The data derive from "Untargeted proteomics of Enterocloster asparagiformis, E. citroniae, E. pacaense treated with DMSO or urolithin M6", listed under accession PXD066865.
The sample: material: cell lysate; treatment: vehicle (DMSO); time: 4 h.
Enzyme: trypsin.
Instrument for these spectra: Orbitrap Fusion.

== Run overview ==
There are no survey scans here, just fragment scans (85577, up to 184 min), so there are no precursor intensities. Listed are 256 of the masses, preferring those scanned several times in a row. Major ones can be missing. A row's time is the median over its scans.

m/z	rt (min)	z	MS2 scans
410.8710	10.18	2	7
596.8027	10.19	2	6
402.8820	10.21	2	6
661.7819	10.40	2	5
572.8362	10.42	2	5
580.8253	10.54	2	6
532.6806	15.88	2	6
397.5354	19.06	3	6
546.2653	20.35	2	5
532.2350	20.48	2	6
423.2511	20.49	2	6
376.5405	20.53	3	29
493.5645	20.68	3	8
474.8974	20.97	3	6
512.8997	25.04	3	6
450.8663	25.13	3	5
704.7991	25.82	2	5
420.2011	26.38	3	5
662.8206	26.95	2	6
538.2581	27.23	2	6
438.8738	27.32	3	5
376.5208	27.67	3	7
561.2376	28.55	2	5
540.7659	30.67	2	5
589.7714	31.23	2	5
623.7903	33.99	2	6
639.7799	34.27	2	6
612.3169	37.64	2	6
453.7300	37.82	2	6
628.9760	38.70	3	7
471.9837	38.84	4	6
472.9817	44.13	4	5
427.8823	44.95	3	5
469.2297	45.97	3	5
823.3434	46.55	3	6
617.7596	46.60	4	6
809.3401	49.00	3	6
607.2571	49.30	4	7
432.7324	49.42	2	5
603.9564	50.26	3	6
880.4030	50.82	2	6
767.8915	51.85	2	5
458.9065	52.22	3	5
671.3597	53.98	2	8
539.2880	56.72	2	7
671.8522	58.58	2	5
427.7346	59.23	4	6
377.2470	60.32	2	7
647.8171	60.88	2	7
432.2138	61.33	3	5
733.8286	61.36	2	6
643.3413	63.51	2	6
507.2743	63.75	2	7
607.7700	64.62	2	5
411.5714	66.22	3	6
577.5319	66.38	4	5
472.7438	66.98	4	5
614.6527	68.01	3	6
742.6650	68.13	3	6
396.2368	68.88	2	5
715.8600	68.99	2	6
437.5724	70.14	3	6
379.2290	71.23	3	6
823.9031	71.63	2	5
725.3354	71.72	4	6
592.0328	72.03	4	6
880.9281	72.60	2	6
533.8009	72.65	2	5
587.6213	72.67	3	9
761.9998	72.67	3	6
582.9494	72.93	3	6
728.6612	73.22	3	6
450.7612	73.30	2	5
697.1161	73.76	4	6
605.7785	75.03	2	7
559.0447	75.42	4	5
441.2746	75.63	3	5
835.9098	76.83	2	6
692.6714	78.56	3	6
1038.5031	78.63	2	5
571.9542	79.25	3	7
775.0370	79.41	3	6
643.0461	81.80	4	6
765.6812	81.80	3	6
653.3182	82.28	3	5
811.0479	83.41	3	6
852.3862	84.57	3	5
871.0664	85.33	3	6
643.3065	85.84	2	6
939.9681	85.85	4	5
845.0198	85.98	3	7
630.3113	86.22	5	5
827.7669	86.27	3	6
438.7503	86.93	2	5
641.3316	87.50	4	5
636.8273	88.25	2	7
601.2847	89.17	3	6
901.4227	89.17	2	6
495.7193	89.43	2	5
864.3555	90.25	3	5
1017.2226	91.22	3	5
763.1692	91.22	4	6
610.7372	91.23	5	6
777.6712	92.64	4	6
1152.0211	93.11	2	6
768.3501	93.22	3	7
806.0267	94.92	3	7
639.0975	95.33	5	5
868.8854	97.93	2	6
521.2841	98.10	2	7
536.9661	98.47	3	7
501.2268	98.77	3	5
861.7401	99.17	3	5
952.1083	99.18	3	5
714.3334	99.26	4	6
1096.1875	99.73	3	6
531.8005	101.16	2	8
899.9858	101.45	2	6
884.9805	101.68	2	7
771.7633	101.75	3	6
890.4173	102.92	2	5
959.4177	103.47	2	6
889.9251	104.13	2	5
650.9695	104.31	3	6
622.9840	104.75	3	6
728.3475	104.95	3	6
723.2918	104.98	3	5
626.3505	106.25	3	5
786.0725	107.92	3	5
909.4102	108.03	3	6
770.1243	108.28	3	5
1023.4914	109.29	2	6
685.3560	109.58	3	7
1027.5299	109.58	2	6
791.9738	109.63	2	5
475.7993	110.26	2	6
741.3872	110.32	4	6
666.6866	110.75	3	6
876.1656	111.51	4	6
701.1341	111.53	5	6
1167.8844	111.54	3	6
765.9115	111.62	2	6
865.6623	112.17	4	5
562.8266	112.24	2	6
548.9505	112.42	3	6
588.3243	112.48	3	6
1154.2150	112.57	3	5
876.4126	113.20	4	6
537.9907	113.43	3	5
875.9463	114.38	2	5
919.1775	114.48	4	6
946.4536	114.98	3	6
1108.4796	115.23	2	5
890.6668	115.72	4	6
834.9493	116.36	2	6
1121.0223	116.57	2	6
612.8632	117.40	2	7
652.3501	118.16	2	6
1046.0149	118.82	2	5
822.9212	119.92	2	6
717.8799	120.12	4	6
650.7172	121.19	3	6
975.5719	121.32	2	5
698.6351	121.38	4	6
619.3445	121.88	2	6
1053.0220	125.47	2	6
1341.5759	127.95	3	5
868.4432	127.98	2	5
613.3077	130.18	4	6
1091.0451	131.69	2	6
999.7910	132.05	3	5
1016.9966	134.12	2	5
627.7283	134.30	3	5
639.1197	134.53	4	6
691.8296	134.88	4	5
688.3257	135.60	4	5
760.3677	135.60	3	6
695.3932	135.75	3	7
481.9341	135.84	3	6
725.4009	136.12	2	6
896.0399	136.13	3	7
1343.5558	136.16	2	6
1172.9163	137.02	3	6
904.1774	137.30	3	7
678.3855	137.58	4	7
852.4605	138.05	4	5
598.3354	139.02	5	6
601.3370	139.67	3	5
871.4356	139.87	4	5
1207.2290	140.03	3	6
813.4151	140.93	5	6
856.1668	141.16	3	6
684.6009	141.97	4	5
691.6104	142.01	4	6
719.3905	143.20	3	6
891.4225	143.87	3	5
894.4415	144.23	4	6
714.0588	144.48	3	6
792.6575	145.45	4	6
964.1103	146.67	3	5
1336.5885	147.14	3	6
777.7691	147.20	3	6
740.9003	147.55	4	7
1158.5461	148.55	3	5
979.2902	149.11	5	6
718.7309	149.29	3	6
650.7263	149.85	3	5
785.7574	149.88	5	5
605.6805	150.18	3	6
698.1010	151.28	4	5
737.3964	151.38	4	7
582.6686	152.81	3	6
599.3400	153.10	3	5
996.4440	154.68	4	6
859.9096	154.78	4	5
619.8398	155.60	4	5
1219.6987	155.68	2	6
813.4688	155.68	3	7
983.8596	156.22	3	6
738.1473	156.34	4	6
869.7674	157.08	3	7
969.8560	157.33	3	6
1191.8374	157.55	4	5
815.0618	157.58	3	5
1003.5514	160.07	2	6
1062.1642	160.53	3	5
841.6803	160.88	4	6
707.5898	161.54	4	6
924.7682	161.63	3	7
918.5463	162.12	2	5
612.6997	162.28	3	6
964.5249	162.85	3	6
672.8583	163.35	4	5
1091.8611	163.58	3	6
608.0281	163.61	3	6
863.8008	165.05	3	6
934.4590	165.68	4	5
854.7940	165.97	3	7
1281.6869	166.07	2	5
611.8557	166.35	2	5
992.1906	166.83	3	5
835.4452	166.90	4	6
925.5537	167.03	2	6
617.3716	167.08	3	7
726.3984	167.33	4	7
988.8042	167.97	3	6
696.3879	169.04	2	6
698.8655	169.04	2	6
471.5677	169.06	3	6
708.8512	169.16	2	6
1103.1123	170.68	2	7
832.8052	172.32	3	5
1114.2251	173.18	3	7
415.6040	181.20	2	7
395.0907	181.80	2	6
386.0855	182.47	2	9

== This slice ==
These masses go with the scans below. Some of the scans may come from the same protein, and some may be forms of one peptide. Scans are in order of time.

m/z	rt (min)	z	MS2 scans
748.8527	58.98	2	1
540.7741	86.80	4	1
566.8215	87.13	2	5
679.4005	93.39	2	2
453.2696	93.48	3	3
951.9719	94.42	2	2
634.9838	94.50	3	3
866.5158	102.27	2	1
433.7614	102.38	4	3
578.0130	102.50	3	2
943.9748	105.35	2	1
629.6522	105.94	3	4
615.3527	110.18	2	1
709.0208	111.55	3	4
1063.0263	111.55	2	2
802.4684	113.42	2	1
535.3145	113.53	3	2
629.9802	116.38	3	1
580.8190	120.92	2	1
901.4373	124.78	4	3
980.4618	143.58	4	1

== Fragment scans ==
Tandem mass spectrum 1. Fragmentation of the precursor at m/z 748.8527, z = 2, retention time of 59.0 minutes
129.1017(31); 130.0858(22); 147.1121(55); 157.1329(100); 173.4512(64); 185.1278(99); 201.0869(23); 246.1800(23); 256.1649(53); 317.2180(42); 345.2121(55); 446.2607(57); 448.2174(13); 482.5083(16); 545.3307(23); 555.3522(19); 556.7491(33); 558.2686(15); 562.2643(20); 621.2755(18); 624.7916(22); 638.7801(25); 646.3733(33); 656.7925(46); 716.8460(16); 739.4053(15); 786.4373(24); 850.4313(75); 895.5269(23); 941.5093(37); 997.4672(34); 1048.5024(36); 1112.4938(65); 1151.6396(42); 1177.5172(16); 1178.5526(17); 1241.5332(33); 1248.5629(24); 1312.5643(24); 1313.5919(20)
Interpretation: ALAEDM[Oxidation]GM[Oxidation]TVEAVK, 99%
Assigned peaks: y(1) 147.1121; y(2) 246.1800; y(3) 317.2180; y(4) 446.2607; y(5) 545.3307; y(6) 646.3733; y(8) 850.4313; y(9) 997.4672; y(10) 1112.4938; y(10)^2+ 556.7491; y(11) 1241.5332; y(11)^2+ 621.2755; y(12) 1312.5643; y(12)^2+ 656.7925; b(2) 185.1278; b(3) 256.1649; y(1)-H2O 129.1017; y(1)-NH3 130.0858; y(8)-CH4SO 786.4373; y(12)-CH4SO^2+ 624.7916; a(2) 157.1329; p-CH4SO^2+ 716.8460; AE internal 201.0869

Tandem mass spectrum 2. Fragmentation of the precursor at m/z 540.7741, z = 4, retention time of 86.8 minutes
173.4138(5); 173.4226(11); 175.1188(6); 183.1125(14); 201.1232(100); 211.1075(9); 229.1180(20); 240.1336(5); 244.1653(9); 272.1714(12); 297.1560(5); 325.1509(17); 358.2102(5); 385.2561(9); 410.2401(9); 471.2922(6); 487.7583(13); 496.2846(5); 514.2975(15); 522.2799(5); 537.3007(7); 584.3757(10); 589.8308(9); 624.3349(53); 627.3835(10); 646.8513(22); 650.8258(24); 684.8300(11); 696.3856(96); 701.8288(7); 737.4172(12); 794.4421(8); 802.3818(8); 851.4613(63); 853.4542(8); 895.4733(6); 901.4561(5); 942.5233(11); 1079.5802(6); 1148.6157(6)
Interpretation: EKNSDIQYHIGTM[Oxidation]IEIPR, 90%
Assigned peaks: y(1) 175.1188; y(2) 272.1714; y(3) 385.2561; y(4) 514.2975; y(5) 627.3835; y(4)-H2O 496.2846; b(2)-H2O 240.1336; b(12)-H2O^2+ 684.8300

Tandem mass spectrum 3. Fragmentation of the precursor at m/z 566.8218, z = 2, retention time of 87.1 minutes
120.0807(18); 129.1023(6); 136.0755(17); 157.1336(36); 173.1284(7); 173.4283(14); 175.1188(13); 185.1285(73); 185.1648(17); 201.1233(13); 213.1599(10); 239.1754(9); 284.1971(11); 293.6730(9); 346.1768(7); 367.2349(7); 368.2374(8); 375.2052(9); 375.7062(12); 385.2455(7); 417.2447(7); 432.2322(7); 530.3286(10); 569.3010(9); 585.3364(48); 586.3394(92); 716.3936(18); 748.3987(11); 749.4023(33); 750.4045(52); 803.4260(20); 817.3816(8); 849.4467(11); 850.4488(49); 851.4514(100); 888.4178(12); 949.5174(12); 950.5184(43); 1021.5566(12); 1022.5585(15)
Interpretation: LAVTYPEIAR, 99%
Assigned peaks: y(1) 175.1188; y(5) 585.3364; y(6) 748.3987; y(7) 849.4467; b(2) 185.1285; b(3) 284.1971; b(4) 385.2455; b(4)-H2O 367.2349; a(2) 157.1336; immonium Y 136.0755

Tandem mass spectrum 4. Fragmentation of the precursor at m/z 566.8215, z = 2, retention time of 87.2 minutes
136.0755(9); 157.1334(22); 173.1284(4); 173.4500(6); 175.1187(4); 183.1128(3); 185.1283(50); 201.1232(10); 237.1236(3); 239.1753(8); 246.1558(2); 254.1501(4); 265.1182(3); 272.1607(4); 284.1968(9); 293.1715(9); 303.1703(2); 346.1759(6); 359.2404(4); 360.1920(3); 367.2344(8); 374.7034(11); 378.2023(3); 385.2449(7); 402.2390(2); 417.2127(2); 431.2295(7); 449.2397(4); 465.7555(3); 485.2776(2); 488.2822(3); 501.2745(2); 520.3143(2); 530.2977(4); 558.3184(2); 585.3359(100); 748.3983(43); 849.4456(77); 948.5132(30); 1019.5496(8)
Same precursor as scan 3 and at about the same time. Shared peaks include that scan's b(2), b(3), b(4), y(1), y(5), y(6) and y(7).
Interpretation: LAVTYPEIAR, 99%
Assigned peaks: y(1) 175.1187; y(2) 246.1558; y(3) 359.2404; y(4) 488.2822; y(5) 585.3359; y(5)^2+ 293.1715; y(6) 748.3983; y(6)^2+ 374.7034; y(7) 849.4456; y(8) 948.5132; y(9) 1019.5496; b(2) 185.1283; b(3) 284.1968; b(4) 385.2449; y(8)-H2O^2+ 465.7555; y(9)-H2O^2+ 501.2745; b(4)-H2O 367.2344; b(5)-H2O 530.2977; a(2) 157.1334; VT-CO internal 173.1284; VT-H2O internal 183.1128; VT internal 201.1232; TY-CO internal 237.1236; AVT-H2O internal 254.1501; TY internal 265.1182; AVT internal 272.1607; immonium Y 136.0755

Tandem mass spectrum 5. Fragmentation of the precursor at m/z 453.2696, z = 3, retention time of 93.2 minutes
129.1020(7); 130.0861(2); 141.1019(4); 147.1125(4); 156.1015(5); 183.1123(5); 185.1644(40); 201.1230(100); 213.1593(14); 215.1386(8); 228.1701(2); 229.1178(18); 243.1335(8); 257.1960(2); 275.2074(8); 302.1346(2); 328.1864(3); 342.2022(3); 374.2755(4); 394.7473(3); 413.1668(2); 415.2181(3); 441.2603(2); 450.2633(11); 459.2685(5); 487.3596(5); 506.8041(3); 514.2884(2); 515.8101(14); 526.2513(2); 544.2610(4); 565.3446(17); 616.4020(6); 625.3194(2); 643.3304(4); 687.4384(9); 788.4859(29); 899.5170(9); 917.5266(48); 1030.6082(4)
Interpretation: DIVIETAELVKK, 99%
Assigned peaks: y(1) 147.1125; y(2) 275.2074; y(3) 374.2755; y(4) 487.3596; y(5) 616.4020; y(6) 687.4384; y(7) 788.4859; y(7)^2+ 394.7473; y(8) 917.5266; y(8)^2+ 459.2685; y(9) 1030.6082; y(9)^2+ 515.8101; y(10)^2+ 565.3446; b(2) 229.1178; b(3) 328.1864; y(1)-H2O 129.1020; y(1)-NH3 130.0861; y(2)-H2O 257.1960; y(8)-H2O 899.5170; y(8)-H2O^2+ 450.2633; y(9)-H2O^2+ 506.8041; a(2) 201.1230; IV-CO internal 185.1644; IV internal 213.1593; IE-CO internal 215.1386; VK internal 228.1701; IE internal 243.1335; ETA internal 302.1346; VIE internal 342.2022; IETA internal 415.2181

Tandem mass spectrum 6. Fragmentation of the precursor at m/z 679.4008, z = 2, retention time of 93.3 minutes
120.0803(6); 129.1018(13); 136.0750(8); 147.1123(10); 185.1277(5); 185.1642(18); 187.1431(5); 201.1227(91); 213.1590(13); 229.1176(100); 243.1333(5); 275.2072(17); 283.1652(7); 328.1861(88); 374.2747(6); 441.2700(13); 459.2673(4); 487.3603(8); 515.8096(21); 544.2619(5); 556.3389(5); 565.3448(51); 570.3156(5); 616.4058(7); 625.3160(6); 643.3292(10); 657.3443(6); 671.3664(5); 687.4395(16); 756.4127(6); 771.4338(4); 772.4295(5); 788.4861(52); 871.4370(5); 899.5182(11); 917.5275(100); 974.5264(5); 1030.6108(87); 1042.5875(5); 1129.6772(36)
The same neutral mass as scan 5, at another charge and at about the same time. Shared peaks include scan 5's y(5), y(6), y(7), y(8), y(8)^2+, y(9), y(9)^2+ and y(10)^2+.
Interpretation: DIVIETAELVKK, 99%
Assigned peaks: y(1) 147.1123; y(2) 275.2072; y(3) 374.2747; y(4) 487.3603; y(5) 616.4058; y(6) 687.4395; y(7) 788.4861; y(8) 917.5275; y(8)^2+ 459.2673; y(9) 1030.6108; y(9)^2+ 515.8096; y(10) 1129.6772; y(10)^2+ 565.3448; b(2) 229.1176; b(3) 328.1861; b(4) 441.2700; b(5) 570.3156; b(6) 671.3664; b(8) 871.4370; y(1)-H2O 129.1018; y(8)-H2O 899.5182; y(10)-H2O^2+ 556.3389; a(2) 201.1227; IV-CO internal 185.1642; IV internal 213.1590; IE internal 243.1333

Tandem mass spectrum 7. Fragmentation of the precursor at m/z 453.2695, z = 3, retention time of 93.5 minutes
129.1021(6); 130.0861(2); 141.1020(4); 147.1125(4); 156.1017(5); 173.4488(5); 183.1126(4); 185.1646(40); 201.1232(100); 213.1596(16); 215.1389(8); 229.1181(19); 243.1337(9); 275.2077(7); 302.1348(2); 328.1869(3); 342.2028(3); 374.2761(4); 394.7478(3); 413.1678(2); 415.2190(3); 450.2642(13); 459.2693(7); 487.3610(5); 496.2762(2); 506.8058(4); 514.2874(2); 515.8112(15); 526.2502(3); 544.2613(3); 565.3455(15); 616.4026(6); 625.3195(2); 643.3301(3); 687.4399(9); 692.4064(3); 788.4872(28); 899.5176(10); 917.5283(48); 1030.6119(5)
Same precursor as scan 5 and at about the same time. Shared peaks include that scan's y(6), y(7), y(7)^2+, y(8), y(8)^2+, y(9), y(9)^2+ and y(10)^2+.
Interpretation: DIVIETAELVKK, 99%
Assigned peaks: y(1) 147.1125; y(2) 275.2077; y(3) 374.2761; y(4) 487.3610; y(5) 616.4026; y(6) 687.4399; y(7) 788.4872; y(7)^2+ 394.7478; y(8) 917.5283; y(8)^2+ 459.2693; y(9) 1030.6119; y(9)^2+ 515.8112; y(10)^2+ 565.3455; b(2) 229.1181; b(3) 328.1869; y(1)-H2O 129.1021; y(1)-NH3 130.0861; y(8)-H2O 899.5176; y(8)-H2O^2+ 450.2642; y(9)-H2O^2+ 506.8058; a(2) 201.1232; IV-CO internal 185.1646; IV internal 213.1596; IE-CO internal 215.1389; IE internal 243.1337; ETA internal 302.1348; VIE internal 342.2028; IETA internal 415.2190

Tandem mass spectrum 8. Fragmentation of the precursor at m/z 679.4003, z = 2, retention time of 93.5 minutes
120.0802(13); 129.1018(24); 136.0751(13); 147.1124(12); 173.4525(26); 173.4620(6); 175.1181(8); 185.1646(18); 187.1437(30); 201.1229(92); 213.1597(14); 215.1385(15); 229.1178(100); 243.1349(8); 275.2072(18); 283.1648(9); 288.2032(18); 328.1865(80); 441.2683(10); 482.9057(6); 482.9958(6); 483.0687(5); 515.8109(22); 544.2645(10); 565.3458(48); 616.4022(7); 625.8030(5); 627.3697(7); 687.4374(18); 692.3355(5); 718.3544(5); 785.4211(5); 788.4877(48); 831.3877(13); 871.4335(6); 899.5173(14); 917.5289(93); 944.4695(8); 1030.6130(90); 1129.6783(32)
Same neutral mass as scan 7, at another charge and at about the same time. Shared peaks include that scan's y(2), y(5), y(6), y(7), y(8), y(9), y(9)^2+ and y(10)^2+.
Interpretation: DIVIETAELVKK, 99%
Assigned peaks: y(1) 147.1124; y(2) 275.2072; y(5) 616.4022; y(6) 687.4374; y(7) 788.4877; y(8) 917.5289; y(9) 1030.6130; y(9)^2+ 515.8109; y(10) 1129.6783; y(10)^2+ 565.3458; b(2) 229.1178; b(3) 328.1865; b(4) 441.2683; b(8) 871.4335; y(1)-H2O 129.1018; y(8)-H2O 899.5173; a(2) 201.1229; IV-CO internal 185.1646; IV internal 213.1597; IE-CO internal 215.1385; IE internal 243.1349

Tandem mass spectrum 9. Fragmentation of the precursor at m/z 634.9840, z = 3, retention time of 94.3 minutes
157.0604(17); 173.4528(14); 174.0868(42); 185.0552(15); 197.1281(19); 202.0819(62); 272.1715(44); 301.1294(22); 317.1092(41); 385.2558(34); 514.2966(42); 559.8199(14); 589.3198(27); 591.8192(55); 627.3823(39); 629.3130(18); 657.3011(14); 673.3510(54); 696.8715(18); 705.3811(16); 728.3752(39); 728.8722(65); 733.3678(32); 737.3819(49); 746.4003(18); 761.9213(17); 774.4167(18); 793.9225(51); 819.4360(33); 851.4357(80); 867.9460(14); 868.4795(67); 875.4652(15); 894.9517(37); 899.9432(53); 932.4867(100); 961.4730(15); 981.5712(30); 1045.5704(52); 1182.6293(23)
Compared with scan 2, this peptide measures about 257.14 Da lighter. Shared peaks include that scan's y(2), y(3), y(4) and y(5).
Interpretation: NSDIQYHIGTM[Oxidation]IEIPR, 99%
Assigned peaks: y(2) 272.1715; y(3) 385.2558; y(4) 514.2966; y(5) 627.3823; y(6) 774.4167; y(7) 875.4652; y(8) 932.4867; y(9) 1045.5704; y(10) 1182.6293; y(10)^2+ 591.8192; y(11)^2+ 673.3510; y(12)^2+ 737.3819; y(13)^2+ 793.9225; y(14)^2+ 851.4357; y(15)^2+ 894.9517; b(2) 202.0819; b(3) 317.1092; y(9)-CH4SO 981.5712; y(10)-CH4SO^2+ 559.8199; y(12)-CH4SO^2+ 705.3811; y(12)-H2O^2+ 728.3752; y(12)-NH3^2+ 728.8722; y(13)-CH4SO^2+ 761.9213; y(14)-CH4SO^2+ 819.4360; b(2)-NH3 185.0552; a(2) 174.0868; p-NH3^3+ 629.3130; YH internal 301.1294

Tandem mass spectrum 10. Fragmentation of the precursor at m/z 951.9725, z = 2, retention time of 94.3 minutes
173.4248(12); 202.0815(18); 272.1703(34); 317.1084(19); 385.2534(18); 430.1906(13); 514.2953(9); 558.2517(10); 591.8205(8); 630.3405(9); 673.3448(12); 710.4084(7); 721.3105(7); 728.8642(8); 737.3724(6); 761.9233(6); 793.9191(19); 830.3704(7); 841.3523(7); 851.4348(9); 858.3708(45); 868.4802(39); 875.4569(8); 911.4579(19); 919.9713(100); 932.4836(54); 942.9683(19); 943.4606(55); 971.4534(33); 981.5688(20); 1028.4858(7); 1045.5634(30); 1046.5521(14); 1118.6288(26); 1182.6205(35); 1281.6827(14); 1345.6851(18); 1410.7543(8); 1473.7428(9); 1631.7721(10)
Same neutral mass as scan 9, in a different charge state and at about the same time. Shared peaks include scan 9's y(8), y(9), y(10), y(10)^2+, y(11)^2+, y(12)^2+, y(13)^2+ and y(14)^2+.
Interpretation: NSDIQYHIGTM[Oxidation]IEIPR, 99%
Assigned peaks: y(2) 272.1703; y(3) 385.2534; y(4) 514.2953; y(7) 875.4569; y(8) 932.4836; y(9) 1045.5634; y(10) 1182.6205; y(10)^2+ 591.8205; y(11) 1345.6851; y(11)^2+ 673.3448; y(12) 1473.7428; y(12)^2+ 737.3724; y(13)^2+ 793.9191; y(14)^2+ 851.4348; b(2) 202.0815; b(3) 317.1084; b(4) 430.1906; b(5) 558.2517; b(6) 721.3105; b(7) 858.3708; b(8) 971.4534; b(9) 1028.4858; b(14) 1631.7721; y(8)-CH4SO 868.4802; y(9)-CH4SO 981.5688; y(10)-CH4SO 1118.6288; y(11)-CH4SO 1281.6827; y(12)-NH3^2+ 728.8642; y(13)-CH4SO^2+ 761.9233; b(7)-NH3 841.3523; a(7) 830.3704; p-CH4SO^2+ 919.9713; p-H2O^2+ 942.9683; p-NH3^2+ 943.4606

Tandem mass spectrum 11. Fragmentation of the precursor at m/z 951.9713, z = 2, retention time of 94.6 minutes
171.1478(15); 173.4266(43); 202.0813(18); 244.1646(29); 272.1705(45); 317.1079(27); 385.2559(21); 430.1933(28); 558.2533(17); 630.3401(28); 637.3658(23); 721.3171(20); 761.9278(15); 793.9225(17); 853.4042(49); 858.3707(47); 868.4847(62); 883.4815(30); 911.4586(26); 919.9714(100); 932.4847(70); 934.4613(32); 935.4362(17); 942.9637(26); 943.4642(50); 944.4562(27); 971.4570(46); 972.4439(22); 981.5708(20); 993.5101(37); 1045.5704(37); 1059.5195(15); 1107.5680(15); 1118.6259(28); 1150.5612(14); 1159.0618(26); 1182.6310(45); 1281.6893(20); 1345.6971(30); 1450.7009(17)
The same neutral mass as scan 9, at another charge and at about the same time. Shared peaks include that scan's b(2), b(3), y(2), y(3), y(8), y(9), y(10) and y(13)^2+.
Interpretation: NSDIQYHIGTM[Oxidation]IEIPR, 99%
Assigned peaks: y(2) 272.1705; y(3) 385.2559; y(8) 932.4847; y(9) 1045.5704; y(10) 1182.6310; y(11) 1345.6971; y(13)^2+ 793.9225; b(2) 202.0813; b(3) 317.1079; b(4) 430.1933; b(5) 558.2533; b(6) 721.3171; b(7) 858.3707; b(8) 971.4570; y(8)-CH4SO 868.4847; y(9)-CH4SO 981.5708; y(10)-CH4SO 1118.6259; y(11)-CH4SO 1281.6893; y(13)-CH4SO^2+ 761.9278; p-CH4SO^2+ 919.9714; p-H2O^2+ 942.9637; p-NH3^2+ 943.4642

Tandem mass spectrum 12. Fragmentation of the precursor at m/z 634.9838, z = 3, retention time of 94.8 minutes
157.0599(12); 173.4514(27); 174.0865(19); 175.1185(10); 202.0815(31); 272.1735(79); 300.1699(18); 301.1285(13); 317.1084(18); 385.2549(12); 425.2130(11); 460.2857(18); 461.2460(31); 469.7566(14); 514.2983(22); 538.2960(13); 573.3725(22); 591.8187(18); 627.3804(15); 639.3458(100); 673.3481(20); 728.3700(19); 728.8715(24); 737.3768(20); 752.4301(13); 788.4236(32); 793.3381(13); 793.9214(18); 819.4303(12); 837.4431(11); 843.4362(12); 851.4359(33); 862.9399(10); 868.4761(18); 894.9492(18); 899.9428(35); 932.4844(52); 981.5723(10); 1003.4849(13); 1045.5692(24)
Same precursor as scan 9 and at about the same time. The peaks in common include scan 9's y(8), y(9), y(10)^2+, y(11)^2+, y(12)^2+, y(13)^2+, y(14)^2+ and y(15)^2+.
Interpretation: NSDIQYHIGTM[Oxidation]IEIPR, 99%
Assigned peaks: y(1) 175.1185; y(2) 272.1735; y(3) 385.2549; y(4) 514.2983; y(5) 627.3804; y(8) 932.4844; y(9) 1045.5692; y(10)^2+ 591.8187; y(11)^2+ 673.3481; y(12)^2+ 737.3768; y(13)^2+ 793.9214; y(14)^2+ 851.4359; y(15)^2+ 894.9492; b(2) 202.0815; b(3) 317.1084; y(9)-CH4SO 981.5723; y(12)-H2O^2+ 728.3700; y(12)-NH3^2+ 728.8715; y(14)-CH4SO^2+ 819.4303; a(2) 174.0865; YH internal 301.1285

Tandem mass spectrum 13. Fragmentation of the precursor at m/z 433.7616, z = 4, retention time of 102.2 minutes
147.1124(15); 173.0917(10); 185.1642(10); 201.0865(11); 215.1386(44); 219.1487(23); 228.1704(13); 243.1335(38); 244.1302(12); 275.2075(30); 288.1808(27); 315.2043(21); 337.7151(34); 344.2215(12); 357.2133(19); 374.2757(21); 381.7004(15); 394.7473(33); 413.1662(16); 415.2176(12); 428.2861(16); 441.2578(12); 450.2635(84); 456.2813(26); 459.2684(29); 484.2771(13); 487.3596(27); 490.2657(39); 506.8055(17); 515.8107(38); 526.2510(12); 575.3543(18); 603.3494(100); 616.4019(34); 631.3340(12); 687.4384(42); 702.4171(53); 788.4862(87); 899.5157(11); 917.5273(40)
Relative to scan 6, this peptide measures about 374.23 Da heavier. Shared peaks include that scan's y(3), y(4), y(5), y(6), y(7), y(8), y(8)^2+ and y(9)^2+. Shifted by that mass: scan 6's b(2) to 603.3494 (b(5) here), b(3) to 702.4171 (b(6) here).
Interpretation: FVKDIVIETAELVKK, 99%
Assigned peaks: y(1) 147.1124; y(2) 275.2075; y(3) 374.2757; y(4) 487.3596; y(5) 616.4019; y(6) 687.4384; y(6)^2+ 344.2215; y(7) 788.4862; y(7)^2+ 394.7473; y(8) 917.5273; y(8)^2+ 459.2684; y(9)^2+ 515.8107; b(4) 490.2657; b(5) 603.3494; b(6) 702.4171; y(8)-H2O 899.5157; y(8)-H2O^2+ 450.2635; y(9)-H2O^2+ 506.8055; a(2) 219.1487; a(5) 575.3543; TA internal 173.0917; AE internal 201.0865; IE-CO internal 215.1386; VK internal 228.1704; IE internal 243.1335; KD internal 244.1302; KDI internal 357.2133; IETA internal 415.2176; VKDI internal 456.2813

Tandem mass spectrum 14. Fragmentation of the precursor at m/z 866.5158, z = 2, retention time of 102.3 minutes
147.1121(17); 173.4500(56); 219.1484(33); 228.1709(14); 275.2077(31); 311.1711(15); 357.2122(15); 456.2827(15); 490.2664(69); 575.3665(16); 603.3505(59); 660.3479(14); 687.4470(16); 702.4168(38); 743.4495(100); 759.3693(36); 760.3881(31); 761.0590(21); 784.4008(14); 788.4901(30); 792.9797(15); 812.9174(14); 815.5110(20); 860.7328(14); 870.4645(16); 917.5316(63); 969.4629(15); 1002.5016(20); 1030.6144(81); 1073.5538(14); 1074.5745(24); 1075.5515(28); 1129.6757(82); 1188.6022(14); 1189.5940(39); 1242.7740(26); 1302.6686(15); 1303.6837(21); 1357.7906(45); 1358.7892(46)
The same neutral mass as scan 13, in a different charge state and at about the same time. Recurring here: that scan's b(4), b(5), b(6), y(1), y(2), y(6), y(7) and y(8).
Interpretation: FVKDIVIETAELVKK, 99%
Assigned peaks: y(1) 147.1121; y(2) 275.2077; y(6) 687.4470; y(7) 788.4901; y(8) 917.5316; y(9) 1030.6144; y(10) 1129.6757; y(11) 1242.7740; y(12) 1357.7906; y(13)^2+ 743.4495; y(14)^2+ 792.9797; b(4) 490.2664; b(5) 603.3505; b(6) 702.4168; b(7) 815.5110; a(2) 219.1484; VK internal 228.1709; KDI internal 357.2122; VKDI internal 456.2827; y(12) iso1 1358.7892

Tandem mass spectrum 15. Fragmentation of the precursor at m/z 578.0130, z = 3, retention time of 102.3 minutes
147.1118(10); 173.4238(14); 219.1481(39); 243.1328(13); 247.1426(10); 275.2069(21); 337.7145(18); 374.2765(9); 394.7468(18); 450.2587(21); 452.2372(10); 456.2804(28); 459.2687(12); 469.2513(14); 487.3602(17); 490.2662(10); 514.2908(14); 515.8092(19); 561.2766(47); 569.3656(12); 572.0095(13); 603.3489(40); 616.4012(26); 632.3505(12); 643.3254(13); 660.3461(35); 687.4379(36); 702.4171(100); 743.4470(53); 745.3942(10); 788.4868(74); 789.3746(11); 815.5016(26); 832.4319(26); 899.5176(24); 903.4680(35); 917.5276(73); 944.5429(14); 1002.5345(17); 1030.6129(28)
Same neutral mass as scan 13, in a different charge state and at about the same time. The peaks in common include that scan's y(4), y(5), y(6), y(7), y(7)^2+, y(8), y(8)^2+ and y(9)^2+.
Interpretation: FVKDIVIETAELVKK, 99%
Assigned peaks: y(1) 147.1118; y(2) 275.2069; y(3) 374.2765; y(4) 487.3602; y(5) 616.4012; y(6) 687.4379; y(7) 788.4868; y(7)^2+ 394.7468; y(8) 917.5276; y(8)^2+ 459.2687; y(9) 1030.6129; y(9)^2+ 515.8092; y(13)^2+ 743.4470; b(2) 247.1426; b(4) 490.2662; b(5) 603.3489; b(6) 702.4171; b(7) 815.5016; b(8) 944.5429; y(8)-H2O 899.5176; y(8)-H2O^2+ 450.2587; b(9)-H2O^2+ 514.2908; a(2) 219.1481; p-H2O^3+ 572.0095; IE internal 243.1328; VKDI internal 456.2804

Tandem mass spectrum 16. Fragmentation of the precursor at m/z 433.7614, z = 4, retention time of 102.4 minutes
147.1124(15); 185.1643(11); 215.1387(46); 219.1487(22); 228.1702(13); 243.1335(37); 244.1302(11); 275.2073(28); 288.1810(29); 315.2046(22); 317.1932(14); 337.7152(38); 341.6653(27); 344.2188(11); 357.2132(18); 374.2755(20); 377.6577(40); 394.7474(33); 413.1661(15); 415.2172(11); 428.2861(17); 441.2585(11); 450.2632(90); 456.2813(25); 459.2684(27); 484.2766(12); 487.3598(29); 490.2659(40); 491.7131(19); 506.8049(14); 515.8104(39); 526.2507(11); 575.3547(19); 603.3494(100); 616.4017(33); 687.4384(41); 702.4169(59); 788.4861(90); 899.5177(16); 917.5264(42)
Same neutral mass as scan 14, at another charge and at about the same time. The peaks in common include that scan's b(4), b(5), b(6), y(1), y(2), y(6), y(7) and y(8).
Interpretation: FVKDIVIETAELVKK, 99%
Assigned peaks: y(1) 147.1124; y(2) 275.2073; y(3) 374.2755; y(4) 487.3598; y(5) 616.4017; y(6) 687.4384; y(6)^2+ 344.2188; y(7) 788.4861; y(7)^2+ 394.7474; y(8) 917.5264; y(8)^2+ 459.2684; y(9)^2+ 515.8104; b(4) 490.2659; b(5) 603.3494; b(6) 702.4169; y(8)-H2O 899.5177; y(8)-H2O^2+ 450.2632; y(9)-H2O^2+ 506.8049; a(2) 219.1487; a(5) 575.3547; IE-CO internal 215.1387; VK internal 228.1702; IE internal 243.1335; KD internal 244.1302; KDI internal 357.2132; IETA internal 415.2172; VKDI internal 456.2813

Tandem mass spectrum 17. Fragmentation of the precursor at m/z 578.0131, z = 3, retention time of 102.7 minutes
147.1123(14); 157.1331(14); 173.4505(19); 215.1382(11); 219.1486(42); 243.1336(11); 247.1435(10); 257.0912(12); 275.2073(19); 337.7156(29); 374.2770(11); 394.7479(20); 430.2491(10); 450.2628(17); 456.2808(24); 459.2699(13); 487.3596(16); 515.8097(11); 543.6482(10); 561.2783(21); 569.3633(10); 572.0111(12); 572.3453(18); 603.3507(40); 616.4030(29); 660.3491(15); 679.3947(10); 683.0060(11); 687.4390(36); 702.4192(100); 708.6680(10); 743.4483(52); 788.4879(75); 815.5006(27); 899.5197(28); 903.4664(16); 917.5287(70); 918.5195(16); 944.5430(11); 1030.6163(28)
The same neutral mass as scan 13, at another charge and at about the same time. The peaks in common include that scan's y(4), y(5), y(6), y(7), y(7)^2+, y(8), y(8)^2+ and y(9)^2+.
Interpretation: FVKDIVIETAELVKK, 99%
Assigned peaks: y(1) 147.1123; y(2) 275.2073; y(3) 374.2770; y(4) 487.3596; y(5) 616.4030; y(6) 687.4390; y(7) 788.4879; y(7)^2+ 394.7479; y(8) 917.5287; y(8)^2+ 459.2699; y(9) 1030.6163; y(9)^2+ 515.8097; y(12)^2+ 679.3947; y(13)^2+ 743.4483; b(2) 247.1435; b(5) 603.3507; b(6) 702.4192; b(7) 815.5006; b(8) 944.5430; y(8)-H2O 899.5197; y(8)-H2O^2+ 450.2628; a(2) 219.1486; p-H2O^3+ 572.0111; IE-CO internal 215.1382; IE internal 243.1336; VKDI internal 456.2808; p-H2O^3+ iso1 572.3453

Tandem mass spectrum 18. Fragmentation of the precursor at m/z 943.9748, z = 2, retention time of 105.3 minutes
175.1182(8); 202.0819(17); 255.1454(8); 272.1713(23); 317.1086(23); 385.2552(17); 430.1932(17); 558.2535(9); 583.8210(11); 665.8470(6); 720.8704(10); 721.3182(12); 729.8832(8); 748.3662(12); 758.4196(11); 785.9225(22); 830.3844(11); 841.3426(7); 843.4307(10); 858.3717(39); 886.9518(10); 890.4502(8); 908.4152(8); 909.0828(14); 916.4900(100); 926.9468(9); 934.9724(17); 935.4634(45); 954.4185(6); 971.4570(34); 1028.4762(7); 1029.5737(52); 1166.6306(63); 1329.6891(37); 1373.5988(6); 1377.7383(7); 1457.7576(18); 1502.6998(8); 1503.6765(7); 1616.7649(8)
Against scan 11, this peptide measures about 15.99 Da lighter. Shared peaks include scan 11's b(3), b(4), b(5), b(6), b(7), b(8), y(2) and y(3). Shifted by that mass, divided by the ion's charge: that scan's y(8) to 916.4900, y(9) to 1029.5737, y(10) to 1166.6306, y(11) to 1329.6891, y(13)^2+ to 785.9225.
Interpretation: NSDIQYHIGTMIEIPR, 99%
Assigned peaks: y(1) 175.1182; y(2) 272.1713; y(3) 385.2552; y(6) 758.4196; y(8) 916.4900; y(9) 1029.5737; y(10) 1166.6306; y(10)^2+ 583.8210; y(11) 1329.6891; y(12) 1457.7576; y(13)^2+ 785.9225; y(14)^2+ 843.4307; y(15)^2+ 886.9518; b(2) 202.0819; b(3) 317.1086; b(4) 430.1932; b(5) 558.2535; b(6) 721.3182; b(7) 858.3717; b(8) 971.4570; b(9) 1028.4762; b(13) 1502.6998; y(2)-NH3 255.1454; y(12)-NH3^2+ 720.8704; b(7)-NH3 841.3426; p-H2O^2+ 934.9724; p-NH3^2+ 935.4634

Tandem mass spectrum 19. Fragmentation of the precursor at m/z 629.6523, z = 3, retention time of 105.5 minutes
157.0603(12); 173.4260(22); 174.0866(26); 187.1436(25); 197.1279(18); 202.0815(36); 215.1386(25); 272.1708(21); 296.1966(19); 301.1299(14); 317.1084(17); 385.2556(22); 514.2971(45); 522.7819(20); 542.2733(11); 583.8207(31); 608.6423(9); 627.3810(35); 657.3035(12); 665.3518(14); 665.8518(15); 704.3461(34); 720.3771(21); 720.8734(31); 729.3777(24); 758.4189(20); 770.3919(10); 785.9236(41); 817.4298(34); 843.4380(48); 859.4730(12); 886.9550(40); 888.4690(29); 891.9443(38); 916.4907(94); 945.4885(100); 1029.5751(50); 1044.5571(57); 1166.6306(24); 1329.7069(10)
The same neutral mass as scan 18, in a different charge state and at about the same time. The peaks in common include that scan's y(8), y(9), y(10), y(10)^2+, y(11), y(13)^2+, y(14)^2+ and y(15)^2+.
Interpretation: NSDIQYHIGTMIEIPR, 99%
Assigned peaks: y(2) 272.1708; y(3) 385.2556; y(4) 514.2971; y(5) 627.3810; y(6) 758.4189; y(7) 859.4730; y(8) 916.4907; y(9) 1029.5751; y(10) 1166.6306; y(10)^2+ 583.8207; y(11) 1329.7069; y(11)^2+ 665.3518; y(12)^2+ 729.3777; y(13)^2+ 785.9236; y(14)^2+ 843.4380; y(15)^2+ 886.9550; b(2) 202.0815; b(3) 317.1084; y(12)-H2O^2+ 720.3771; y(12)-NH3^2+ 720.8734; a(2) 174.0866; YH internal 301.1299; IQYH internal 542.2733; y(11)^2+ iso1 665.8518
Probable co-eluting peptide: LTVGAIEDAIEK, charge 2, m/z 629.85; its peaks: b(2) 215.1386; y(6) 704.3461; y(7) 817.4298; y(8) 888.4690; y(9) 945.4885; y(10) 1044.5571

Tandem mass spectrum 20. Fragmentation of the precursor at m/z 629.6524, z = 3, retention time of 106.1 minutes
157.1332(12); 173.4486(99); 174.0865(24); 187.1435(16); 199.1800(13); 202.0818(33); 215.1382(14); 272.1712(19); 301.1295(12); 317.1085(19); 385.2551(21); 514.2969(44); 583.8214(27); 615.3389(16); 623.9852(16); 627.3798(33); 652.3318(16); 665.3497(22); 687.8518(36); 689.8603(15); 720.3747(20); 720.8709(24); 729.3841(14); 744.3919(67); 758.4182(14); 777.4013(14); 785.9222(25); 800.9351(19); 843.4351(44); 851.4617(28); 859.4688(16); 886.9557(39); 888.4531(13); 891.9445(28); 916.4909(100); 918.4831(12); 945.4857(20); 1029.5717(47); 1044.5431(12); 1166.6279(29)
Same precursor as scan 19. The peaks in common include that scan's y(9), y(10), y(10)^2+, y(11)^2+, y(12)^2+, y(13)^2+, y(14)^2+ and y(15)^2+.
Interpretation: NSDIQYHIGTMIEIPR, 99%
Assigned peaks: y(2) 272.1712; y(3) 385.2551; y(4) 514.2969; y(5) 627.3798; y(6) 758.4182; y(7) 859.4688; y(8) 916.4909; y(9) 1029.5717; y(10) 1166.6279; y(10)^2+ 583.8214; y(11)^2+ 665.3497; y(12)^2+ 729.3841; y(13)^2+ 785.9222; y(14)^2+ 843.4351; y(15)^2+ 886.9557; b(2) 202.0818; b(3) 317.1085; y(12)-H2O^2+ 720.3747; y(12)-NH3^2+ 720.8709; a(2) 174.0865; YH internal 301.1295

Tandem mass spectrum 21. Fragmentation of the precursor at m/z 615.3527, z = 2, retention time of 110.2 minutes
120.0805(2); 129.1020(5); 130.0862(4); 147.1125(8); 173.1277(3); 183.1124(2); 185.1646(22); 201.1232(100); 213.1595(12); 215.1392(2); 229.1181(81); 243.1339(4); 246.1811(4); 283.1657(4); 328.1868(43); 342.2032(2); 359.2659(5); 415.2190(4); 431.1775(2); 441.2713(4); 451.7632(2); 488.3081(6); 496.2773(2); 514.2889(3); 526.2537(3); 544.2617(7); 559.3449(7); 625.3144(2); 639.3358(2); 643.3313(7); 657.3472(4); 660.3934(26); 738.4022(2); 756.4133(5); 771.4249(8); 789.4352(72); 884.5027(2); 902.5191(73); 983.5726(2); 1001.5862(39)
Against scan 8, this peptide measures about 128.10 Da lighter. Recurring here: that scan's b(2), b(3), b(4) and y(1). Moved by the same mass: scan 8's y(5) to 488.3081 (y(4) here), y(6) to 559.3449 (y(5) here), y(7) to 660.3934 (y(6) here), y(8) to 789.4352 (y(7) here), y(9) to 902.5191 (y(8) here).
Interpretation: DIVIETAELVK, 99%
Assigned peaks: y(1) 147.1125; y(2) 246.1811; y(3) 359.2659; y(4) 488.3081; y(5) 559.3449; y(6) 660.3934; y(7) 789.4352; y(8) 902.5191; y(8)^2+ 451.7632; y(9) 1001.5862; b(2) 229.1181; b(3) 328.1868; b(4) 441.2713; y(1)-H2O 129.1020; y(1)-NH3 130.0862; y(7)-H2O 771.4249; y(8)-H2O 884.5027; y(9)-H2O 983.5726; a(2) 201.1232; IV-CO internal 185.1646; IV internal 213.1595; IE-CO internal 215.1392; IE internal 243.1339; VIE internal 342.2032; IETA internal 415.2190; ETAE internal 431.1775

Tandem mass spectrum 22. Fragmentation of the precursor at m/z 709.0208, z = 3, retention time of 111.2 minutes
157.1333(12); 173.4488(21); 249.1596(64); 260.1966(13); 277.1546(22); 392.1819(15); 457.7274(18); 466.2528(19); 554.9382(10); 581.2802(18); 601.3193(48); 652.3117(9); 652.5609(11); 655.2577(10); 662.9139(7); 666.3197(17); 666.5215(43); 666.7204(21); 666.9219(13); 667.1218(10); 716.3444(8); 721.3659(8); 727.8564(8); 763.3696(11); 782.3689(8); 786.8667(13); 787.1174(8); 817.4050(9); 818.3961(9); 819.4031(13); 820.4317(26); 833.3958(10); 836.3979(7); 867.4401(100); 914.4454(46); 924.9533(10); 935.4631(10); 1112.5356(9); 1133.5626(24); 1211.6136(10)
Interpretation: YLDPPLHEFVPTDPEDIK, 90%
Assigned peaks: y(2) 260.1966; y(5) 601.3193; y(6) 716.3444; y(8) 914.4454; y(8)^2+ 457.7274; y(15)^2+ 867.4401; y(16)^2+ 924.9533; b(2) 277.1546; b(3) 392.1819; b(9) 1112.5356; b(10) 1211.6136; a(2) 249.1596; PTDPED internal 655.2577; PPLHEF internal 721.3659

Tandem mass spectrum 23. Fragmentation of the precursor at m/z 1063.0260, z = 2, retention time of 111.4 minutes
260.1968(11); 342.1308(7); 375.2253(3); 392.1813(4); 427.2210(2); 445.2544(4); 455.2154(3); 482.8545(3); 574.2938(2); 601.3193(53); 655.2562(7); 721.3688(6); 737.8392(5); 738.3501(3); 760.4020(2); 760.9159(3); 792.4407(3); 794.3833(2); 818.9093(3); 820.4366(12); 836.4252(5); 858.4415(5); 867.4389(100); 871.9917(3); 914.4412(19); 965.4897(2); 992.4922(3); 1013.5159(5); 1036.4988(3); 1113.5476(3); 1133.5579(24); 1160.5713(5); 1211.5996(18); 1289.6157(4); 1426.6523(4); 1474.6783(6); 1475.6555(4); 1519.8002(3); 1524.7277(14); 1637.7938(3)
The same neutral mass as scan 22, in a different charge state and at about the same time. Shared peaks include scan 22's b(3), b(10), y(2), y(5), y(8) and y(15)^2+.
Interpretation: YLDPPLHEFVPTDPEDIK, 99%
Assigned peaks: y(2) 260.1968; y(3) 375.2253; y(5) 601.3193; y(8) 914.4412; y(9) 1013.5159; y(10) 1160.5713; y(11) 1289.6157; y(14)^2+ 818.9093; y(15)^2+ 867.4389; b(3) 392.1813; b(7) 836.4252; b(8) 965.4897; b(10) 1211.5996; b(13) 1524.7277; y(15)-H2O^2+ 858.4415; DPE internal 342.1308; PPLH internal 445.2544; PEDI internal 455.2154; PPLHE internal 574.2938; PTDPED internal 655.2562; PPLHEF internal 721.3688

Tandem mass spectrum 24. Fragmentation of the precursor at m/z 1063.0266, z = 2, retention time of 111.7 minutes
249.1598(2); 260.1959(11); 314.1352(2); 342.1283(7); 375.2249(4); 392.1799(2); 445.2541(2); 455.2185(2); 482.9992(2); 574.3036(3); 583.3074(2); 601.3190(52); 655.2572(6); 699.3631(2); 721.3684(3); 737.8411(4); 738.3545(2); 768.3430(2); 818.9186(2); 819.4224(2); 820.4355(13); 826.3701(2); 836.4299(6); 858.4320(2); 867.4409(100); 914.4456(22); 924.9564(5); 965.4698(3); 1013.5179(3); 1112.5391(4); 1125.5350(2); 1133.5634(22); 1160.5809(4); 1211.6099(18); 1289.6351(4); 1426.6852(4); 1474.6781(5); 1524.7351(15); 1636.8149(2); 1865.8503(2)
Same precursor as scan 23 and at about the same time. Recurring here: that scan's y(3), y(5), y(8), y(9), y(10), y(11), y(14)^2+ and y(15)^2+.
Interpretation: YLDPPLHEFVPTDPEDIK, 99%
Assigned peaks: y(2) 260.1959; y(3) 375.2249; y(5) 601.3190; y(8) 914.4456; y(9) 1013.5179; y(10) 1160.5809; y(11) 1289.6351; y(12) 1426.6852; y(14) 1636.8149; y(14)^2+ 818.9186; y(15)^2+ 867.4409; y(16)^2+ 924.9564; b(3) 392.1799; b(6) 699.3631; b(7) 836.4299; b(8) 965.4698; b(9) 1112.5391; b(10) 1211.6099; b(13) 1524.7351; b(16) 1865.8503; y(5)-H2O 583.3074; y(15)-H2O^2+ 858.4320; a(2) 249.1598; PTD internal 314.1352; DPE internal 342.1283; PPLH internal 445.2541; PTDPED internal 655.2572; PPLHEF internal 721.3684; y(14)^2+ iso1 819.4224

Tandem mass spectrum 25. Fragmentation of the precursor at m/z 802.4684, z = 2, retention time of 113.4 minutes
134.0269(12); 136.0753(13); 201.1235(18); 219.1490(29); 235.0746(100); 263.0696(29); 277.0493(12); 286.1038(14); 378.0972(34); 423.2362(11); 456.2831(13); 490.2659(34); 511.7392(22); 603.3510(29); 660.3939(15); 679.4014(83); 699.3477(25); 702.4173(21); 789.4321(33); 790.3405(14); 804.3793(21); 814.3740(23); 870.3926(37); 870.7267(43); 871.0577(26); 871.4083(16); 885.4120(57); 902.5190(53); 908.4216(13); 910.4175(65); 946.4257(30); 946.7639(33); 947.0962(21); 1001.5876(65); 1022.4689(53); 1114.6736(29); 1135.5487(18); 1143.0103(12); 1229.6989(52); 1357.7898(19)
Against scan 16, the neutral mass is about 128.09 Da lighter. Recurring here: that scan's b(4), b(5) and b(6). Shifted by that mass: that scan's y(7) to 660.3939 (y(6) here), y(8) to 789.4321 (y(7) here).
Interpretation: FVKDIVIETAELVK, 99%
Assigned peaks: y(6) 660.3939; y(7) 789.4321; y(8) 902.5190; y(9) 1001.5876; y(10) 1114.6736; y(11) 1229.6989; y(12) 1357.7898; y(12)^2+ 679.4014; b(4) 490.2659; b(5) 603.3510; b(6) 702.4173; a(2) 219.1490; VKDI internal 456.2831

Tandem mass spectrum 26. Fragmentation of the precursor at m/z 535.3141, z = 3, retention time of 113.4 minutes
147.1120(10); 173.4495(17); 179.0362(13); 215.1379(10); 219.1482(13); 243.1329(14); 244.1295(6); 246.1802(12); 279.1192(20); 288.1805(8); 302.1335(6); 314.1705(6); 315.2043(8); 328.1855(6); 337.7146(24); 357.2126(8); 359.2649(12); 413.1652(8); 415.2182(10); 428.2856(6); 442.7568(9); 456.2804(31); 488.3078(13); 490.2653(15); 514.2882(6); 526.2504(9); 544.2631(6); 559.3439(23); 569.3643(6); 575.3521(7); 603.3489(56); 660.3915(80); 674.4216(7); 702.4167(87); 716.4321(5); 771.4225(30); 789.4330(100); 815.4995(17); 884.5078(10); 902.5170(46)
The same neutral mass as scan 25, at another charge and at about the same time. Shared peaks include that scan's b(4), b(5), b(6), y(6), y(7) and y(8).
Interpretation: FVKDIVIETAELVK, 99%
Assigned peaks: y(1) 147.1120; y(2) 246.1802; y(3) 359.2649; y(4) 488.3078; y(5) 559.3439; y(6) 660.3915; y(7) 789.4330; y(8) 902.5170; b(4) 490.2653; b(5) 603.3489; b(6) 702.4167; b(7) 815.4995; y(7)-H2O 771.4225; y(8)-H2O 884.5078; y(8)-H2O^2+ 442.7568; b(9)-H2O^2+ 514.2882; a(2) 219.1482; a(5) 575.3521; a(6) 674.4216; IE-CO internal 215.1379; IE internal 243.1329; KD internal 244.1295; ETA internal 302.1335; AEL internal 314.1705; DIV internal 328.1855; KDI internal 357.2126; IETA internal 415.2182; VKDI internal 456.2804

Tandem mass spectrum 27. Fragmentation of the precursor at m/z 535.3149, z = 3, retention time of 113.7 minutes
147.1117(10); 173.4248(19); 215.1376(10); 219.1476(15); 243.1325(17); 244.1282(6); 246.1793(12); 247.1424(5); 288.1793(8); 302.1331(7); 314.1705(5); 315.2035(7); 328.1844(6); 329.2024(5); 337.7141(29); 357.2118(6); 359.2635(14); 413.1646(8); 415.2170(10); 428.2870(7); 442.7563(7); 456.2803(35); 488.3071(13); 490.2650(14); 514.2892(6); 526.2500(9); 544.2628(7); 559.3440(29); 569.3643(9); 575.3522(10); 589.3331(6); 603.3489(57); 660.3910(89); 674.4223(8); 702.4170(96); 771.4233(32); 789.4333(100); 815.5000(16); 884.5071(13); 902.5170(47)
The same neutral mass as scan 25, at another charge and at about the same time. The peaks in common include scan 25's b(4), b(5), b(6), y(6), y(7) and y(8).
Interpretation: FVKDIVIETAELVK, 99%
Assigned peaks: y(1) 147.1117; y(2) 246.1793; y(3) 359.2635; y(4) 488.3071; y(5) 559.3440; y(6) 660.3910; y(7) 789.4333; y(8) 902.5170; b(2) 247.1424; b(4) 490.2650; b(5) 603.3489; b(6) 702.4170; b(7) 815.5000; y(7)-H2O 771.4233; y(8)-H2O 884.5071; y(8)-H2O^2+ 442.7563; b(9)-H2O^2+ 514.2892; a(2) 219.1476; a(5) 575.3522; a(6) 674.4223; IE-CO internal 215.1376; IE internal 243.1325; KD internal 244.1282; ETA internal 302.1331; AEL internal 314.1705; DIV internal 328.1844; KDI internal 357.2118; IETA internal 415.2170; VKDI internal 456.2803

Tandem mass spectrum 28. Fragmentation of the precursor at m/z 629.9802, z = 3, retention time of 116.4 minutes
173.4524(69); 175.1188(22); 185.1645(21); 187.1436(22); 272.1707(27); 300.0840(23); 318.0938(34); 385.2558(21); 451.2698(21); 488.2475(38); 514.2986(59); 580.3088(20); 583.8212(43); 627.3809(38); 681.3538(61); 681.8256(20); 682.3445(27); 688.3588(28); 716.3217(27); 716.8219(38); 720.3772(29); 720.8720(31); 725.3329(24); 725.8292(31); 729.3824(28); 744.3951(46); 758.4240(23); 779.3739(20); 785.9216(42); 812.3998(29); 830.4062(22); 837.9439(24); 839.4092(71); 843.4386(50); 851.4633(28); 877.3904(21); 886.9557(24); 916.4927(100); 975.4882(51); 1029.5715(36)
Against scan 20, this peptide measures about 0.98 Da heavier. Shared peaks include scan 20's y(6), y(8), y(9), y(10)^2+, y(12)^2+, y(13)^2+, y(14)^2+ and y(15)^2+. Shifted by that mass: that scan's b(3) to 318.0938.
Interpretation: N[Deamidated]SDIQYHIGTMIEIPR, 99%
Assigned peaks: y(1) 175.1188; y(2) 272.1707; y(3) 385.2558; y(4) 514.2986; y(5) 627.3809; y(6) 758.4240; y(8) 916.4927; y(9) 1029.5715; y(10)^2+ 583.8212; y(12)^2+ 729.3824; y(13)^2+ 785.9216; y(14)^2+ 843.4386; y(15)^2+ 886.9557; b(3) 318.0938; y(12)-H2O^2+ 720.3772; y(12)-NH3^2+ 720.8720; b(3)-H2O 300.0840

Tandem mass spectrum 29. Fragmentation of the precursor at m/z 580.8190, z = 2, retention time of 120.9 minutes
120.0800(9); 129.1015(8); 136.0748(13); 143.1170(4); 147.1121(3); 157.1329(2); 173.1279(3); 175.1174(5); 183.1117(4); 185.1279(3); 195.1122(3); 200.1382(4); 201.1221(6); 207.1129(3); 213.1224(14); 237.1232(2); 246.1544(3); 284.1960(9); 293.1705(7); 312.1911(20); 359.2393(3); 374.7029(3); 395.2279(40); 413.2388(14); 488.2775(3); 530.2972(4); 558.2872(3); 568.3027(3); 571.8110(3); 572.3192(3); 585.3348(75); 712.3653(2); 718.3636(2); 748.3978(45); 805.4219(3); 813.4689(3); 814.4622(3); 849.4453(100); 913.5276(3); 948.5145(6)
Compared with scan 3, this peptide measures about 27.99 Da heavier. Shared peaks include that scan's y(1), y(5), y(6) and y(7). Moved by the same mass: scan 3's b(2) to 213.1224, b(3) to 312.1911, b(4) to 413.2388.
Interpretation: [Formyl]-LAVTYPEIAR, 90%
Assigned peaks: y(1) 175.1174; y(2) 246.1544; y(3) 359.2393; y(4) 488.2775; y(5) 585.3348; y(5)^2+ 293.1705; y(6) 748.3978; y(6)^2+ 374.7029; y(7) 849.4453; y(8) 948.5145; b(2) 213.1224; b(3) 312.1911; b(4) 413.2388; y(5)-NH3 568.3027; b(2)-H2O 195.1122; b(4)-H2O 395.2279; b(5)-H2O 558.2872; a(2) 185.1279; a(3) 284.1960; p-H2O^2+ 571.8110; VT-CO internal 173.1279; VT-H2O internal 183.1117; VT internal 201.1221; immonium Y 136.0748

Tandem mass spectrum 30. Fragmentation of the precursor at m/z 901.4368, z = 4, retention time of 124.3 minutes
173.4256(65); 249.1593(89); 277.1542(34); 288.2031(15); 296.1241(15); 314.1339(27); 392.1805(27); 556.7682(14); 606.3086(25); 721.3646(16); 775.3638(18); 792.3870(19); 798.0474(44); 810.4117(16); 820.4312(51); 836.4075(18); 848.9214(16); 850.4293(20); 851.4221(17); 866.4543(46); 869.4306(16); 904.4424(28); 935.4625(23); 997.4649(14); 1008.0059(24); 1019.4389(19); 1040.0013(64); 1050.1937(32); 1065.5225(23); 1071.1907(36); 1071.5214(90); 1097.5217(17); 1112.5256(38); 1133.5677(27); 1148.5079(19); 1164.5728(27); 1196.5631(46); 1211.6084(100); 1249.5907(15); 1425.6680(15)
Against scan 22, this peptide measures about 1477.68 Da heavier. Recurring here: that scan's b(2), b(3), b(9) and b(10). Shifted by that mass, divided by the ion's charge: scan 22's y(8)^2+ to 1196.5631 (y(22)^2+ here).
Interpretation: YLDPPLHEFVPTDPEDIKALAEDM[Oxidation]GM[Oxidation]TVEAVK, 90%
Assigned peaks: y(8) 850.4293; y(9) 997.4649; y(13) 1425.6680; y(16)^2+ 869.4306; y(19)^2+ 1040.0013; y(20)^2+ 1097.5217; y(22)^2+ 1196.5631; y(22)^3+ 798.0474; y(29)^3+ 1071.1907; b(2) 277.1542; b(3) 392.1805; b(9) 1112.5256; b(9)^2+ 556.7682; b(10) 1211.6084; b(10)^2+ 606.3086; y(19)-CH4SO^2+ 1008.0059; y(20)-CH4SO^2+ 1065.5225; y(22)-CH4SO^2+ 1164.5728; a(2) 249.1593; PTD-H2O internal 296.1241; PTD internal 314.1339; PPLHEF internal 721.3646; y(29)^3+ iso1 1071.5214

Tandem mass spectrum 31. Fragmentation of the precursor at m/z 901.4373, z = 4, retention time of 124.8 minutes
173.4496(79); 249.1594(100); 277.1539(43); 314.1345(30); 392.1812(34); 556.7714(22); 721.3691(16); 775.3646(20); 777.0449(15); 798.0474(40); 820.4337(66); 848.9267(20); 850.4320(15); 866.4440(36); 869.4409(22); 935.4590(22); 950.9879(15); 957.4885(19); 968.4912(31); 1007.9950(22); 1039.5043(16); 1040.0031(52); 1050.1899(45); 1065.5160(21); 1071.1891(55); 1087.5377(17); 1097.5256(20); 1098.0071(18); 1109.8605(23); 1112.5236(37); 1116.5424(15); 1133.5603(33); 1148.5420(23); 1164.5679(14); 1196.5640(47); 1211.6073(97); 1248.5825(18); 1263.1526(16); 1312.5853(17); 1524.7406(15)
Same precursor as scan 30. The peaks in common include scan 30's b(10), y(8), y(16)^2+, y(19)^2+, y(20)^2+, y(22)^2+, y(22)^3+ and y(29)^3+.
Interpretation: YLDPPLHEFVPTDPEDIKALAEDM[Oxidation]GM[Oxidation]TVEAVK, 90%
Assigned peaks: y(8) 850.4320; y(12) 1312.5853; y(16)^2+ 869.4409; y(19)^2+ 1040.0031; y(20)^2+ 1097.5256; y(22)^2+ 1196.5640; y(22)^3+ 798.0474; y(29)^3+ 1071.1891; b(2) 277.1539; b(3) 392.1812; b(9)^2+ 556.7714; b(10) 1211.6073; b(13) 1524.7406; y(12)-CH4SO 1248.5825; y(20)-CH4SO^2+ 1065.5160; y(22)-CH4SO^2+ 1164.5679; a(2) 249.1594; PTD internal 314.1345; PPLHEF internal 721.3691

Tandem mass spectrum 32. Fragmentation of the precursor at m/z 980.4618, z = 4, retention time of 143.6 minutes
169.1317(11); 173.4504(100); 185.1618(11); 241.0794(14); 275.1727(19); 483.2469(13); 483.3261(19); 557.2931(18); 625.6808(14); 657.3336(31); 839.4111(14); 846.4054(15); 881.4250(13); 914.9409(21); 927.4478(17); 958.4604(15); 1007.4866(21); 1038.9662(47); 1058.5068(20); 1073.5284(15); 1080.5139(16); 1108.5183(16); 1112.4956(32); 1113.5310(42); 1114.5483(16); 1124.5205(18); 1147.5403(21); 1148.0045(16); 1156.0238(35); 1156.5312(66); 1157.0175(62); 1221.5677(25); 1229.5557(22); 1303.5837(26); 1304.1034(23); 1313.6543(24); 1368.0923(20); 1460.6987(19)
Interpretation: AALTADKIAEEAEFFSFGTNDLTQM[Oxidation]TFGFSRDDAGK selected as M+1, 60%; alternatively another sequence or form, 40%
Assigned peaks: y(3) 275.1727; y(19)^2+ 1038.9662; y(20)^2+ 1112.4956; y(21)^2+ 1156.0238; y(22)^2+ 1229.5557; y(33)^3+ 1221.5677; b(11)^2+ 557.2931; b(13) 1313.6543; b(13)^2+ 657.3336; b(14) 1460.6987; b(16)-NH3^2+ 839.4111; y(21)^2+ iso1 1156.5312

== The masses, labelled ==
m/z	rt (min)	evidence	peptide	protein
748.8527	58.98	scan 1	ALAEDM[Oxidation]GM[Oxidation]TVEAVK	ppdK
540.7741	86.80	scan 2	EKNSDIQYHIGTM[Oxidation]IEIPR	ppdK
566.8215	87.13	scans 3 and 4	LAVTYPEIAR	ppdK
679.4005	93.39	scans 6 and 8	DIVIETAELVKK	ppdK
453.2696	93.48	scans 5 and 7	DIVIETAELVKK	ppdK
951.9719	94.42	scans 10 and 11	NSDIQYHIGTM[Oxidation]IEIPR	ppdK
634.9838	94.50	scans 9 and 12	NSDIQYHIGTM[Oxidation]IEIPR	ppdK
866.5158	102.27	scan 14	FVKDIVIETAELVKK	ppdK
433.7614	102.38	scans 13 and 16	FVKDIVIETAELVKK	ppdK
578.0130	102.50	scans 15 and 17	FVKDIVIETAELVKK	ppdK
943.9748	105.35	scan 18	NSDIQYHIGTMIEIPR	ppdK
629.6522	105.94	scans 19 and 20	NSDIQYHIGTMIEIPR	ppdK
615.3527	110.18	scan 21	DIVIETAELVK	ppdK
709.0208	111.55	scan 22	YLDPPLHEFVPTDPEDIK	ppdK
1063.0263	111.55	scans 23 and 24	YLDPPLHEFVPTDPEDIK	ppdK
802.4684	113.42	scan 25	FVKDIVIETAELVK	ppdK
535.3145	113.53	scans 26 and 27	FVKDIVIETAELVK	ppdK
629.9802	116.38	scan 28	N[Deamidated]SDIQYHIGTMIEIPR	ppdK
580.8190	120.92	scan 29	[Formyl]-LAVTYPEIAR	ppdK
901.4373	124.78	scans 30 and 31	YLDPPLHEFVPTDPEDIKALAEDM[Oxidation]GM[Oxidation]TVEAVK	ppdK
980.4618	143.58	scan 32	AALTADKIAEEAEFFSFGTNDLTQM[Oxidation]TFGFSRDDAGK selected as M+1 (uncertain)	ppdK, if the peptide is right

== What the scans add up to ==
- Scans 1, 2, 3, 4, 5, 6, 7, 8, 9, 10, 11, 12, 13, 14, 15, 16, 17, 18, 19, 20, 21, 22, 23, 24, 25, 26, 27, 28, 29, 30 and 31: 10 peptides of Pyruvate, phosphate dikinase (ppdK, A0A3E2VQK9, Enterocloster citroniae). These scans cover residues 620-651, 671-680 and 718-750 of its 876 residues. Scan 32 may belong here too.